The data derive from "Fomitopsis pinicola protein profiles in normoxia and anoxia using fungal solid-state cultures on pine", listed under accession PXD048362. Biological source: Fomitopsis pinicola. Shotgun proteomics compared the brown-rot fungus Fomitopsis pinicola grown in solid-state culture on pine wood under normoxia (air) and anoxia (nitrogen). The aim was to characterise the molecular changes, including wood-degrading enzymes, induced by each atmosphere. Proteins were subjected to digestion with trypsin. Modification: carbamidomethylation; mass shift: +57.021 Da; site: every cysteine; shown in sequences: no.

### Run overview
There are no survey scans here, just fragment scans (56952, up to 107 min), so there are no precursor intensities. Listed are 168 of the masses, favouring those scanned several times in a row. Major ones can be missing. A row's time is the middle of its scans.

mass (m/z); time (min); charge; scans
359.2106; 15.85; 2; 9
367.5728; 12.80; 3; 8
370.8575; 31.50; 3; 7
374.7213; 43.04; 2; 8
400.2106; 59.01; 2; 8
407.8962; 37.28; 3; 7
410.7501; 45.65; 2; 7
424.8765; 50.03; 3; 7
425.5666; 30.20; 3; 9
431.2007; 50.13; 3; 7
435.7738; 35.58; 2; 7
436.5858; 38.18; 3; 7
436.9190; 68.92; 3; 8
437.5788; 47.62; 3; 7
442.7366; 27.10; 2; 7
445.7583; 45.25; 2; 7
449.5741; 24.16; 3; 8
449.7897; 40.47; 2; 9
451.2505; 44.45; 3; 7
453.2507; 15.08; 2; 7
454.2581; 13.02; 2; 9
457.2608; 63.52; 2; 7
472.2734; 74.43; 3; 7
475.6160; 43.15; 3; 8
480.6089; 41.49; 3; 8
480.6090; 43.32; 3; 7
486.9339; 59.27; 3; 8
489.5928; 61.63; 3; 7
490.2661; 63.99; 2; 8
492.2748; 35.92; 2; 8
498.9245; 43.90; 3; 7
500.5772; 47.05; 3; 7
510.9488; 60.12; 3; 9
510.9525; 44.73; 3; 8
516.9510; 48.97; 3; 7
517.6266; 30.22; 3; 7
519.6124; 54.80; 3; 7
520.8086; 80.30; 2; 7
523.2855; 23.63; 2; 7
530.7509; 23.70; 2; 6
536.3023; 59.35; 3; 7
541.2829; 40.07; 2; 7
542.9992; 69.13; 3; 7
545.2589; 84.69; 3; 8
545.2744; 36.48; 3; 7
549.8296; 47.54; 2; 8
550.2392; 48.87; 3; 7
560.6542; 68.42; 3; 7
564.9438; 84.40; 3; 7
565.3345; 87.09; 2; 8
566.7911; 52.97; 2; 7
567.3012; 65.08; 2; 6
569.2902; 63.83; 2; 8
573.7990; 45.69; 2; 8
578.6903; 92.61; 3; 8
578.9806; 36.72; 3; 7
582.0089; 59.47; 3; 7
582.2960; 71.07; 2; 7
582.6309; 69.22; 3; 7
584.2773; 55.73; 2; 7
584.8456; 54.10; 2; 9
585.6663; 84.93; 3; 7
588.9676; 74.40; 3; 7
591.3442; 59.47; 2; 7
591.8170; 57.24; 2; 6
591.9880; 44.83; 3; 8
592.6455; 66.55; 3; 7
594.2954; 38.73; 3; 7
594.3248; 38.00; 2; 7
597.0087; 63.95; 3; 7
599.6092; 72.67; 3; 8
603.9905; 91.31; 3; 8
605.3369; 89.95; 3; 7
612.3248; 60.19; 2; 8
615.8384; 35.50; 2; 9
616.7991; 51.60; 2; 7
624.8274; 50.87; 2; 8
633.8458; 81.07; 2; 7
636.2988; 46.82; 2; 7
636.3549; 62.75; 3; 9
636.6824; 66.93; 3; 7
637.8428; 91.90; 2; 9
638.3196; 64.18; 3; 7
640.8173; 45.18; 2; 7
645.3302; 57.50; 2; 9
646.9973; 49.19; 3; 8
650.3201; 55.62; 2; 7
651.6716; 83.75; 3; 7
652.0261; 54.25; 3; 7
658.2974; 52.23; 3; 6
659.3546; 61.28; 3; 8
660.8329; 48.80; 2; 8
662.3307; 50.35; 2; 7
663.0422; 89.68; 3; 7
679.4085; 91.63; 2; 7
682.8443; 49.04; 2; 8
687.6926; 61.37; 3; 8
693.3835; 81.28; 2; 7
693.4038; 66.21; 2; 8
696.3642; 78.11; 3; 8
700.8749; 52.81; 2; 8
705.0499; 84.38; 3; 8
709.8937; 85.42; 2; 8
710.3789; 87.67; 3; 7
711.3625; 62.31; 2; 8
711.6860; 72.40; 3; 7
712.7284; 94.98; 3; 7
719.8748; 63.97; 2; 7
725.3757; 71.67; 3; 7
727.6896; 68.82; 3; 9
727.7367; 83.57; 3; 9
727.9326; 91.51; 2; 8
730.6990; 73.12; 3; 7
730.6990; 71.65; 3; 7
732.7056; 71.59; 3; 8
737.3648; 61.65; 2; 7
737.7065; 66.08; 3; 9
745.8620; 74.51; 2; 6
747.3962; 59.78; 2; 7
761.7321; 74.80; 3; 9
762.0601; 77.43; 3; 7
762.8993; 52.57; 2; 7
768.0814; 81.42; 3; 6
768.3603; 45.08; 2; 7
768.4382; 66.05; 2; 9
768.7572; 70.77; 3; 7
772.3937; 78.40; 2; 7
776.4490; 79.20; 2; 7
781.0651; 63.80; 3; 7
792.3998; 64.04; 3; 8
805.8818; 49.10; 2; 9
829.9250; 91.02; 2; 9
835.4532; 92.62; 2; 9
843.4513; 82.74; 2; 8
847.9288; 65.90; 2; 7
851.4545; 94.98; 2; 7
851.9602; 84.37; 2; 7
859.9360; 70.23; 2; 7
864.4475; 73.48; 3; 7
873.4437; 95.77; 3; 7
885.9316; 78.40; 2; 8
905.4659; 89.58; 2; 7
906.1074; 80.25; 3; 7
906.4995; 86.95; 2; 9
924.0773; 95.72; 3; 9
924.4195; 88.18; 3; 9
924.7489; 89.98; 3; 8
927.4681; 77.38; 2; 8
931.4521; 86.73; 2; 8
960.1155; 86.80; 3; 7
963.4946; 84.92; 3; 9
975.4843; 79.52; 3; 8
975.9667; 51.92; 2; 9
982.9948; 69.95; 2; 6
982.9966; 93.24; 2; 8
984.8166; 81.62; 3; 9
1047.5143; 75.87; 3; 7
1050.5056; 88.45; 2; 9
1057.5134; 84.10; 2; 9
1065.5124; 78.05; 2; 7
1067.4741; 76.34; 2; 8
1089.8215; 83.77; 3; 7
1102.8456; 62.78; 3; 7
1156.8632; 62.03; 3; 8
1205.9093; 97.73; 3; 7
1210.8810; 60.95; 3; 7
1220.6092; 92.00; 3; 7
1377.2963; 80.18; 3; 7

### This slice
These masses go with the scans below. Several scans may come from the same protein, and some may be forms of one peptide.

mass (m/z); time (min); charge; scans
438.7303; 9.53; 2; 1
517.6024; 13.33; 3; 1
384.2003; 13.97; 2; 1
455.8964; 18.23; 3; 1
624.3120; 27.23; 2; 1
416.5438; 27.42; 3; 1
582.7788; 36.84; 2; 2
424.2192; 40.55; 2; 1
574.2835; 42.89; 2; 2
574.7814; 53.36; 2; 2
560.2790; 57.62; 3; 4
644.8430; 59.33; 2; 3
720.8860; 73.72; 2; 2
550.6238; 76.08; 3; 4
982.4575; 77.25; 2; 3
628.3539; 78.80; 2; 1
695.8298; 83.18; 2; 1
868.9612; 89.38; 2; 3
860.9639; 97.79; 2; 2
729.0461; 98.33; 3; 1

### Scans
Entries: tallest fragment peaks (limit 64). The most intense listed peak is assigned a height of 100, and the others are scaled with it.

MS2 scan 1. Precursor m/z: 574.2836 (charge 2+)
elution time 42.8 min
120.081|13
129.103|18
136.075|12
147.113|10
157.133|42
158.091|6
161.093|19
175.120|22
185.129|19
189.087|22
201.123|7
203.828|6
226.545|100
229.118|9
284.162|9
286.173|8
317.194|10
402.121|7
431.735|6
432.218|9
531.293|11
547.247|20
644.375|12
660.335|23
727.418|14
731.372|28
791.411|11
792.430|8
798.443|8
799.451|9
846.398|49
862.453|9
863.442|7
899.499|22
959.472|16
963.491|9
Candidates, best first:
1. TSLDALDDAAR [0.99]
From: TPR-like protein (FOMPIDRAFT_1047733, S8EHH3, Fomitopsis schrenkii)
Peak assignments: 158.091 y1-17; 161.093 a2; 175.120 y1; 189.087 b2; 284.162 b3-18; 317.194 y3; 432.218 y4; 547.247 y5; 660.335 y6; 731.372 y7; 846.398 y8; 959.472 y9

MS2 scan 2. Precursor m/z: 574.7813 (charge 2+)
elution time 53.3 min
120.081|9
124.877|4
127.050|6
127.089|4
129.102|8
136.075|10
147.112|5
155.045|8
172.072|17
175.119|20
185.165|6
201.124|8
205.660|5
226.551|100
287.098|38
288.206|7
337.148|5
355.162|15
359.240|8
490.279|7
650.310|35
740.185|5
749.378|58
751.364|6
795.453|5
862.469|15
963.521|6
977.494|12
Candidates, best first:
1. GNDIVCMAIR [0.99]
From: L-fuconate dehydratase (FOMPIDRAFT_1056027, S8DII5, Fomitopsis schrenkii)
Peak assignments: 155.045 b2-17; 172.072 b2; 175.119 y1; 287.098 b3; 288.206 y2; 359.240 y3; 490.279 y4; 650.310 y5; 749.378 y6; 862.469 y7; 977.494 y8

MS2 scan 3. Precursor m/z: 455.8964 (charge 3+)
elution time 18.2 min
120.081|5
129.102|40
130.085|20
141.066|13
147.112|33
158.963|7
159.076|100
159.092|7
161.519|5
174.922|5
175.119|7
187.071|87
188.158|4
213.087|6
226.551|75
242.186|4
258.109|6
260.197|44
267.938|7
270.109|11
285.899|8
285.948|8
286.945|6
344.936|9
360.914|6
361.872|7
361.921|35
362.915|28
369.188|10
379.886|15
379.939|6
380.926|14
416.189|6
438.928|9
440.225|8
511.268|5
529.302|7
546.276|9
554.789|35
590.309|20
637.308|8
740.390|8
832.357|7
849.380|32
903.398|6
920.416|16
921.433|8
Candidates, best first:
1. DAAPRDPNGPDLK [0.99]
From: L-fuconate dehydratase (FOMPIDRAFT_1056027, S8DII5, Fomitopsis schrenkii)
Peak assignments: 129.102 y1-18; 130.085 y1-17; 147.112 y1; 159.076 a2; 187.071 b2; 213.087 int DP; 242.186 y2-18; 258.109 b3; 260.197 y2; 270.109 int GPD; 369.188 int PRD; 440.225 int APRD; 511.268 b5; 529.302 y5; 546.276 y10-17^2+; 554.789 y10^2+; 590.309 y11^2+; 637.308 int PRDPNG; 740.390 y7

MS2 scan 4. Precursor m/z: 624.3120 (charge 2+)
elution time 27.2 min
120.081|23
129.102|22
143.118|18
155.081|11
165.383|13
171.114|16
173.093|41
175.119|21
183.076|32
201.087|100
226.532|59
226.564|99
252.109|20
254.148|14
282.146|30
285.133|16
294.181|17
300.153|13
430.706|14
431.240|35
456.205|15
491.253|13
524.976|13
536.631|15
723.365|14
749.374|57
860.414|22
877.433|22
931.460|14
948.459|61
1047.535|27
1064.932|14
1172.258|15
Candidates, best first:
1. EAVAQGFNHFK [0.99]
From: L-fuconate dehydratase (FOMPIDRAFT_1056027, S8DII5, Fomitopsis schrenkii)
Peak assignments: 120.081 immonium F; 129.102 y1-18; 143.118 int AV-28; 171.114 int AV; 173.093 a2; 183.076 b2-18; 201.087 b2; 252.109 int NH; 282.146 b3-18; 285.133 int HF; 294.181 y2; 300.153 b3; 430.706 y7-17^2+; 431.240 y3; 749.374 y6; 860.414 y7-17; 877.433 y7; 948.459 y8; 1047.535 y9

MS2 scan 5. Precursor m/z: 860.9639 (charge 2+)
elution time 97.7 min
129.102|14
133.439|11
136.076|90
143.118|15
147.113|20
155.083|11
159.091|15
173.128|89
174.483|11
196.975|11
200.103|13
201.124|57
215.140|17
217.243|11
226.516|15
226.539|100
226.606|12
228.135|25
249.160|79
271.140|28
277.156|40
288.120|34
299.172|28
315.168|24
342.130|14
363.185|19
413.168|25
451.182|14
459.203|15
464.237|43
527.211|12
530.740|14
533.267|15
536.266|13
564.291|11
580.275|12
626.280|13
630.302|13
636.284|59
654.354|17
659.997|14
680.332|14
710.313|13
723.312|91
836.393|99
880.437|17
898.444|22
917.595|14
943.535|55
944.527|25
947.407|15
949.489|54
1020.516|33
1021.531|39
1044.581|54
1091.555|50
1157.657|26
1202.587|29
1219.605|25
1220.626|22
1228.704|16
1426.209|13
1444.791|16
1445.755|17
Candidates, best first:
1. YITDAITPAEALAMLK [0.90]
From: L-fuconate dehydratase (FOMPIDRAFT_1056027, S8DII5, Fomitopsis schrenkii)
Peak assignments: 129.102 y1-18; 136.076 immonium Y; 147.113 y1; 249.160 a2; 277.156 b2; 288.120 int TDA; 943.535 y9; 1044.581 y10; 1157.657 y11; 1228.704 y12; 1444.791 y14

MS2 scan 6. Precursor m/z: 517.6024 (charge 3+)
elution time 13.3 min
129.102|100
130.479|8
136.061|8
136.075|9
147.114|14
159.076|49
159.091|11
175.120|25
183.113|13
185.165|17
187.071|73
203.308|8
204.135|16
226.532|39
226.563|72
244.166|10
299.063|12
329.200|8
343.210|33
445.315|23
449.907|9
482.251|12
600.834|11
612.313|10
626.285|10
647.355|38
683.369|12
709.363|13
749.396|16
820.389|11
Relative to scan 3, the neutral mass is about 185.12 Da heavier. The peaks in common include that scan's b2 and y1. Shifted by that mass, divided by the ion's charge: that scan's y2 to 445.315 (y4 here), y10^2+ to 647.355 (y12^2+ here).
Candidates, best first:
1. DAAPRDPNGPDLKGK [0.99]
From: L-fuconate dehydratase (FOMPIDRAFT_1056027, S8DII5, Fomitopsis schrenkii)
Peak assignments: 129.102 y1-18; 147.114 y1; 159.076 a2; 187.071 b2; 204.135 y2; 329.200 y6^2+; 445.315 y4; 626.285 b6; 647.355 y12^2+

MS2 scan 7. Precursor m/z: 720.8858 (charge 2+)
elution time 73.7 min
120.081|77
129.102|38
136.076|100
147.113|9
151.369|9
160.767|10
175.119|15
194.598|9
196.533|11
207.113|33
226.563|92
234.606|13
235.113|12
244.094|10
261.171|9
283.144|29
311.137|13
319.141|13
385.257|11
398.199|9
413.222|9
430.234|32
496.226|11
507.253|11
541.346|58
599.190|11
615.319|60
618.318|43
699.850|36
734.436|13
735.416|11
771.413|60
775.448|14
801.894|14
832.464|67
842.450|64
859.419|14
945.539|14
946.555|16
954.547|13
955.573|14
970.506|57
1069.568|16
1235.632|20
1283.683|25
Candidates, best first:
1. FYNAIGGGYIPLR [0.99]
From: Protein transport protein SFT2 (FOMPIDRAFT_129956, S8F6S8, Fomitopsis schrenkii)
Peak assignments: 120.081 immonium F; 136.076 immonium Y; 175.119 y1; 283.144 a2; 311.137 b2; 385.257 y3; 496.226 b4; 775.448 y7; 832.464 y8; 945.539 y9

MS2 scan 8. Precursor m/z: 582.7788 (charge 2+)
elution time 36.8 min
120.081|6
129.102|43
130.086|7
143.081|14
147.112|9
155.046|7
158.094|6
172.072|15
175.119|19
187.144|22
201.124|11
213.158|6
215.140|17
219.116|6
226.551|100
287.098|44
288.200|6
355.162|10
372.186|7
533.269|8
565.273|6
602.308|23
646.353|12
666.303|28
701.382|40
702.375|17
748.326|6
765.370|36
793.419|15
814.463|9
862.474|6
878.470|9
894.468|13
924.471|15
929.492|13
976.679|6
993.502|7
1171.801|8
Compared with scan 2, the neutral mass is about 16.00 Da heavier. Recurring here: that scan's b2, b3, y1 and y2. Moved by the same mass: that scan's y5 to 666.303, y6 to 765.370, y7 to 878.470, y8 to 993.502.
Candidates, best first:
1. GNDIVCM(+15.99)AIR [0.99]
From: L-fuconate dehydratase (FOMPIDRAFT_1056027, S8DII5, Fomitopsis schrenkii)
Peak assignments: 155.046 b2-17; 158.094 y1-17; 172.072 b2; 175.119 y1; 287.098 b3; 288.200 y2; 602.308 y5-64; 666.303 y5; 765.370 y6; 814.463 y7-64; 878.470 y7; 929.492 y8-64; 993.502 y8
Likely co-fragmented peptide: AAETFLTQER, charge 2, m/z 583.30; its peaks: 143.081 b2; 533.269 y4; 646.353 y5; 793.419 y6; 894.468 y7

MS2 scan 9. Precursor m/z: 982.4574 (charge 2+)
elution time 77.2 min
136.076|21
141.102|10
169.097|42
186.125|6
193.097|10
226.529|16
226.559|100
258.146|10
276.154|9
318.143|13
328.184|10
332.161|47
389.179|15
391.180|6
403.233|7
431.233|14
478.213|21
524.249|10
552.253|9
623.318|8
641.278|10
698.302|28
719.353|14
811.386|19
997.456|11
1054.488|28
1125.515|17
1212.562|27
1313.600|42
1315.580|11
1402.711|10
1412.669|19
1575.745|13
Candidates, best first:
1. GYPAYVTSAGWLGYSDEK [0.99]
From: L-fuconate dehydratase (FOMPIDRAFT_1056027, S8DII5, Fomitopsis schrenkii)
Peak assignments: 136.076 immonium Y; 141.102 int PA-28; 169.097 int PA; 193.097 a2; 258.146 y2-18; 276.154 y2; 318.143 b3; 332.161 int YPA; 389.179 b4; 391.180 y3; 478.213 y4; 524.249 a5; 552.253 b5; 641.278 y5; 698.302 y6; 811.386 y7; 997.456 y8; 1054.488 y9; 1125.515 y10; 1212.562 y11; 1313.600 y12; 1412.669 y13; 1575.745 y14

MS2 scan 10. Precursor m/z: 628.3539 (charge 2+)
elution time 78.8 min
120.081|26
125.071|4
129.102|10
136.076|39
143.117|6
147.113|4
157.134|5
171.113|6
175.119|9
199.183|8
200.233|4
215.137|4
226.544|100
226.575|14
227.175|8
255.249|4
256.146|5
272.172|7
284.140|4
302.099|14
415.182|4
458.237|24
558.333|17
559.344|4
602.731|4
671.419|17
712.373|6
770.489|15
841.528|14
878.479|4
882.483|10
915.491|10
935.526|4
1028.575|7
Candidates, best first:
1. DGELAVLGVVGAR [0.99]
From: NAD-binding protein (FOMPIDRAFT_152547, S8DP35, Fomitopsis schrenkii)
Peak assignments: 175.119 y1; 302.099 b3; 415.182 b4; 558.333 y6; 671.419 y7; 770.489 y8; 841.528 y9; 935.526 b10-18

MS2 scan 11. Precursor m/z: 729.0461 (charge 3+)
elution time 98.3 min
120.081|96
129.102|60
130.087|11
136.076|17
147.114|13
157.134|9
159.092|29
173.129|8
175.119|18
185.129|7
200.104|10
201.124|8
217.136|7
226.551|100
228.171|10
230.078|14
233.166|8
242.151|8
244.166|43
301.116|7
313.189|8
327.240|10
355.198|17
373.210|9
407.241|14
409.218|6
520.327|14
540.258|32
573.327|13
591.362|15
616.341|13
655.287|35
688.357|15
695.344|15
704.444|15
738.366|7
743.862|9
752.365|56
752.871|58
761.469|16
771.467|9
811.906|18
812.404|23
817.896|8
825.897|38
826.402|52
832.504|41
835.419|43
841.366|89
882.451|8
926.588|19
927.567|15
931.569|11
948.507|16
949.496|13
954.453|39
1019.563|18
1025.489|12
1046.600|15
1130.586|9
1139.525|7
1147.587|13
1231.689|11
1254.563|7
Candidates, best first:
1. GVIHIALGAVDNALWDMYAR [0.99]
From: L-fuconate dehydratase (FOMPIDRAFT_1056027, S8DII5, Fomitopsis schrenkii)
Peak assignments: 129.102 a2; 136.076 immonium Y; 159.092 immonium W; 175.119 y1; 242.151 int ALG; 301.116 int DNA; 313.189 int ALGA; 407.241 b4; 409.218 y3; 520.327 b5; 540.258 y4; 591.362 b6; 616.341 b13^2+; 655.287 y5; 704.444 b7; 761.469 b8; 832.504 b9; 841.366 y6; 931.569 b10; 954.453 y7; 1025.489 y8; 1046.600 b11; 1139.525 y9; 1231.689 b13; 1254.563 y10

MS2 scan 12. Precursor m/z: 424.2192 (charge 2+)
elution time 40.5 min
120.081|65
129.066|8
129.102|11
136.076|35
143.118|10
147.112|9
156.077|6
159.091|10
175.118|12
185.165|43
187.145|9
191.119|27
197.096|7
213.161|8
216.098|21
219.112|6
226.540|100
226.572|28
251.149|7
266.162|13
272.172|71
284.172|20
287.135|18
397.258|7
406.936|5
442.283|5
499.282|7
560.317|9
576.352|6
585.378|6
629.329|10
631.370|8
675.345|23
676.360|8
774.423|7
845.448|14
Candidates, best first: no reliable match

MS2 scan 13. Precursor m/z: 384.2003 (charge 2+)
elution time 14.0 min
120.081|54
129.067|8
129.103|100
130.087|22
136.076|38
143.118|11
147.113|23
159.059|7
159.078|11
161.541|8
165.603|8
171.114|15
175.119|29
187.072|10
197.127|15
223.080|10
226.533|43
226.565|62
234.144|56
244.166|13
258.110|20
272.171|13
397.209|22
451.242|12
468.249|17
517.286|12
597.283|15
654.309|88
Candidates, best first:
1. LGEAYSK [0.99]
From: TPR-like protein (FOMPIDRAFT_1047733, S8EHH3, Fomitopsis schrenkii)
Peak assignments: 129.103 y1-18; 130.087 y1-17; 136.076 immonium Y; 143.118 a2; 147.113 y1; 159.078 int GE-28; 171.114 b2; 187.072 int GE; 234.144 y2; 258.110 int GEA; 397.209 y3; 468.249 y4; 597.283 y5; 654.309 y6

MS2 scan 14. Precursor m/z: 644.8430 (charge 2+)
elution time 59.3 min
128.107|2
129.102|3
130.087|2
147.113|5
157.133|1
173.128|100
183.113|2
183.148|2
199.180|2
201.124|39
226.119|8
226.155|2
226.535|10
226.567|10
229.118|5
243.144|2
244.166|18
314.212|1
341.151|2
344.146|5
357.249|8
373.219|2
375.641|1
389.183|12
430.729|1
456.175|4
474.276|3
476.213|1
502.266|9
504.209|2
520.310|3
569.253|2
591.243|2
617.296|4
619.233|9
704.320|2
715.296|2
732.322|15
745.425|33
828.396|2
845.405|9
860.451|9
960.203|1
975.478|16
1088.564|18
Candidates, best first:
1. SIIDDPQYLPK [0.99]
From: L-fuconate dehydratase (FOMPIDRAFT_1056027, S8DII5, Fomitopsis schrenkii)
Peak assignments: 129.102 y1-18; 130.087 y1-17; 147.113 y1; 173.128 a2; 183.113 b2-18; 201.124 b2; 226.119 int PQ; 226.155 y2-18; 229.118 int ID; 244.166 y2; 344.146 int IDD; 357.249 y3; 373.219 y6^2+; 389.183 int PQY; 430.729 y7^2+; 456.175 int DDPQ; 502.266 int PQYL; 504.209 int DPQY; 520.310 y4; 745.425 y6; 860.451 y7; 975.478 y8; 1088.564 y9

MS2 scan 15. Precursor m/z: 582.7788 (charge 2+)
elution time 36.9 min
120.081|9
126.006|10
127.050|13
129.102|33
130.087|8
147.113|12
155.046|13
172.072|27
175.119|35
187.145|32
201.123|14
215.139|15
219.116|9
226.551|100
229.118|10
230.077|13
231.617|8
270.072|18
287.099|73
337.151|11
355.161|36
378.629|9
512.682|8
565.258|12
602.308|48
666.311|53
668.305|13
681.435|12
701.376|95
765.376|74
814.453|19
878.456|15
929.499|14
Same precursor as scan 8 and at about the same time. Shared peaks include scan 8's b2, b3, y1, y5, y6 and y7.
Candidates, best first:
1. GNDIVCM(+15.99)AIR [0.99]
From: L-fuconate dehydratase (FOMPIDRAFT_1056027, S8DII5, Fomitopsis schrenkii)
Peak assignments: 155.046 b2-17; 172.072 b2; 175.119 y1; 270.072 b3-17; 287.099 b3; 602.308 y5-64; 666.311 y5; 701.376 y6-64; 765.376 y6; 878.456 y7

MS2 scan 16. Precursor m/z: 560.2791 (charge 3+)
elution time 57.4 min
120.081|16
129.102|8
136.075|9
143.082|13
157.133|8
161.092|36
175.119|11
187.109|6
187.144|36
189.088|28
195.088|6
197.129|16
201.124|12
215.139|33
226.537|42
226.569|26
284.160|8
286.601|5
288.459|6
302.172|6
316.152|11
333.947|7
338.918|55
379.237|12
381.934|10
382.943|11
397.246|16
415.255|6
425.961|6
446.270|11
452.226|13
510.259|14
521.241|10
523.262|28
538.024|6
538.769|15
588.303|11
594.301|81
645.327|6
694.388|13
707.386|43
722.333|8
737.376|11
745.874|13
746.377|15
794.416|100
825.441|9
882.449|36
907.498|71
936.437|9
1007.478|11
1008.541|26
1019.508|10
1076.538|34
Candidates, best first:
1. TSSDLVGHGMTFTIGR [0.99]
From: L-fuconate dehydratase (FOMPIDRAFT_1056027, S8DII5, Fomitopsis schrenkii)
Peak assignments: 120.081 immonium F; 161.092 a2; 175.119 y1; 189.088 b2; 316.152 int SDL; 446.270 y4; 510.259 y9^2+; 538.769 y10^2+; 588.303 y11^2+; 694.388 y6; 745.874 y14^2+; 746.377 y14^2+ 13C; 882.449 y8; 1019.508 y9; 1076.538 y10

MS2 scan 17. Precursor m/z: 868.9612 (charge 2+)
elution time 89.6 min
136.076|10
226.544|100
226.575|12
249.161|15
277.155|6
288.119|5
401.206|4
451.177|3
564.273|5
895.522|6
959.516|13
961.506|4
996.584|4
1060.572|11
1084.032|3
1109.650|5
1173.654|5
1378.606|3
Relative to scan 5, this peptide measures about 15.99 Da heavier. Shared peaks include scan 5's b2. Moved by the same mass: scan 5's y9 to 959.516, y10 to 1060.572, y11 to 1173.654.
Candidates, best first:
1. YITDAITPAEALAM(+15.99)LK [0.90]
From: L-fuconate dehydratase (FOMPIDRAFT_1056027, S8DII5, Fomitopsis schrenkii)
Peak assignments: 136.076 immonium Y; 249.161 a2; 277.155 b2; 288.119 int TDA; 401.206 int ITDA; 895.522 y9-64; 959.516 y9; 1060.572 y10; 1109.650 y11-64; 1173.654 y11

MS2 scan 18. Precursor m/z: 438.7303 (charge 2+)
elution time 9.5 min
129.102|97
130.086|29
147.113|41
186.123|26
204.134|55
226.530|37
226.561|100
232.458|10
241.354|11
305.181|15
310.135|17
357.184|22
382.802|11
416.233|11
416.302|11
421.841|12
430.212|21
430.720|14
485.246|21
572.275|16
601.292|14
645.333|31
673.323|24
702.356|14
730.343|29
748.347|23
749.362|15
Candidates, best first:
1. RAEQSTGK [0.99]
From: TPR-like protein (FOMPIDRAFT_1047733, S8EHH3, Fomitopsis schrenkii)
Peak assignments: 129.102 y1-18; 130.086 y1-17; 147.113 y1; 186.123 y2-18; 204.134 y2; 305.181 y3; 357.184 b3; 430.212 precursor-17^2+; 485.246 b4; 572.275 b5; 645.333 a6; 673.323 b6; 730.343 b7

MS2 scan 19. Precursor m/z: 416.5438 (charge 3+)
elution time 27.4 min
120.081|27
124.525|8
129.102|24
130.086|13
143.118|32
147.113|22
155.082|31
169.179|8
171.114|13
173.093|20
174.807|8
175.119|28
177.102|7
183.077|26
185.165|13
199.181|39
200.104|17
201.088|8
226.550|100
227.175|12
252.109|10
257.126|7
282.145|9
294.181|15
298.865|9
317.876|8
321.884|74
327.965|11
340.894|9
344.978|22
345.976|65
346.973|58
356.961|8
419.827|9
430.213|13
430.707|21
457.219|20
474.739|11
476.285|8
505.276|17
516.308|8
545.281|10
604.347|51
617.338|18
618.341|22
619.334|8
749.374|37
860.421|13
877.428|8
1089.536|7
The same neutral mass as scan 4, in a different charge state and at about the same time. Recurring here: scan 4's b2, y2, y6 and y7.
Candidates, best first:
1. EAVAQGFNHFK [0.99]
From: L-fuconate dehydratase (FOMPIDRAFT_1056027, S8DII5, Fomitopsis schrenkii)
Peak assignments: 120.081 immonium F; 129.102 y1-18; 130.086 y1-17; 147.113 y1; 173.093 a2; 183.077 b2-18; 201.088 b2; 257.126 int AQG; 282.145 b3-18; 294.181 y2; 430.707 y7-17^2+; 474.739 y8^2+; 545.281 y4; 749.374 y6; 877.428 y7

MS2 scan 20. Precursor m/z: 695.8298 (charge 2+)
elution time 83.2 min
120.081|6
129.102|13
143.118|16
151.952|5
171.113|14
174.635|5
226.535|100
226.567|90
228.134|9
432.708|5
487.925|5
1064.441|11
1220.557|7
Candidates, best first:
1. AVGTDAGEGGRGMGR [0.50]
2. another sequence or form [0.50]
From: Uncharacterized protein (FOMPIDRAFT_1017592, S8E0P1, Fomitopsis schrenkii), if the peptide is right
Peak assignments: 143.118 a2; 171.113 b2; 228.134 b3; 1220.557 y13

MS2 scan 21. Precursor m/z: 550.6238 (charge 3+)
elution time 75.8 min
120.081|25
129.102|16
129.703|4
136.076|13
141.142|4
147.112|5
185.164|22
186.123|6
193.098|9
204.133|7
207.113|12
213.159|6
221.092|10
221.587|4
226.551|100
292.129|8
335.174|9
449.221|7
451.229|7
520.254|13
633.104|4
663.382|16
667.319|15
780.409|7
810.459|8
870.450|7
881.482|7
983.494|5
Candidates, best first:
1. LVGKDVEELFANMGK [0.99]
From: L-fuconate dehydratase (FOMPIDRAFT_1056027, S8DII5, Fomitopsis schrenkii)
Peak assignments: 120.081 immonium F; 129.102 y1-18; 147.112 y1; 185.164 a2; 186.123 y2-18; 204.133 y2; 213.159 b2; 335.174 y3; 449.221 y4; 520.254 y5; 667.319 y6; 780.409 y7; 870.450 b8

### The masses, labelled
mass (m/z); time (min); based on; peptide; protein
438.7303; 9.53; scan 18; RAEQSTGK; TPR-like protein (S8EHH3)
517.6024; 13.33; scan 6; DAAPRDPNGPDLKGK; L-fuconate dehydratase (S8DII5)
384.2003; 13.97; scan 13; LGEAYSK; TPR-like protein (S8EHH3)
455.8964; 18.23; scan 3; DAAPRDPNGPDLK; L-fuconate dehydratase (S8DII5)
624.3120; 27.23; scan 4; EAVAQGFNHFK; L-fuconate dehydratase (S8DII5)
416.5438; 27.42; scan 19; EAVAQGFNHFK; L-fuconate dehydratase (S8DII5)
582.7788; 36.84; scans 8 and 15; GNDIVCM(+15.99)AIR; L-fuconate dehydratase (S8DII5)
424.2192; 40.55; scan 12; unlabelled; -
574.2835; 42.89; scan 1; TSLDALDDAAR; TPR-like protein (S8EHH3)
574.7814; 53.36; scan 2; GNDIVCMAIR; L-fuconate dehydratase (S8DII5)
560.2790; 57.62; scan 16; TSSDLVGHGMTFTIGR; L-fuconate dehydratase (S8DII5)
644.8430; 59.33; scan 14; SIIDDPQYLPK; L-fuconate dehydratase (S8DII5)
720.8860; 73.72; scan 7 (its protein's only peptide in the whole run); FYNAIGGGYIPLR; Protein transport protein SFT2 (S8F6S8) (rests on one peptide)
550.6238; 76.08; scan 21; LVGKDVEELFANMGK; L-fuconate dehydratase (S8DII5)
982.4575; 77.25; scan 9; GYPAYVTSAGWLGYSDEK; L-fuconate dehydratase (S8DII5)
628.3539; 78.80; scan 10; DGELAVLGVVGAR; NAD-binding protein (S8DP35)
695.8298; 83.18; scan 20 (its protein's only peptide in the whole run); AVGTDAGEGGRGMGR (uncertain); Uncharacterized protein (S8E0P1), if the peptide is right (rests on one peptide)
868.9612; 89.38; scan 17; YITDAITPAEALAM(+15.99)LK; L-fuconate dehydratase (S8DII5)
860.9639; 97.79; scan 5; YITDAITPAEALAMLK; L-fuconate dehydratase (S8DII5)
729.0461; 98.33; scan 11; GVIHIALGAVDNALWDMYAR; L-fuconate dehydratase (S8DII5)

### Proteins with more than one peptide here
- Scans 1, 13 and 18: 3 peptides of TPR-like protein (FOMPIDRAFT_1047733, S8EHH3, Fomitopsis schrenkii). These scans cover residues 412-419, 718-724 and 905-915 of its 1446 residues.
- Scans 2, 3, 4, 5, 6, 8, 9, 11, 14, 15, 16, 17, 19 and 21: 10 peptides of L-fuconate dehydratase (FOMPIDRAFT_1056027, S8DII5, Fomitopsis schrenkii). These scans cover residues 42-67, 73-87, 106-125, 151-166, 183-200, 207-217 and 236-261 of its 468 residues.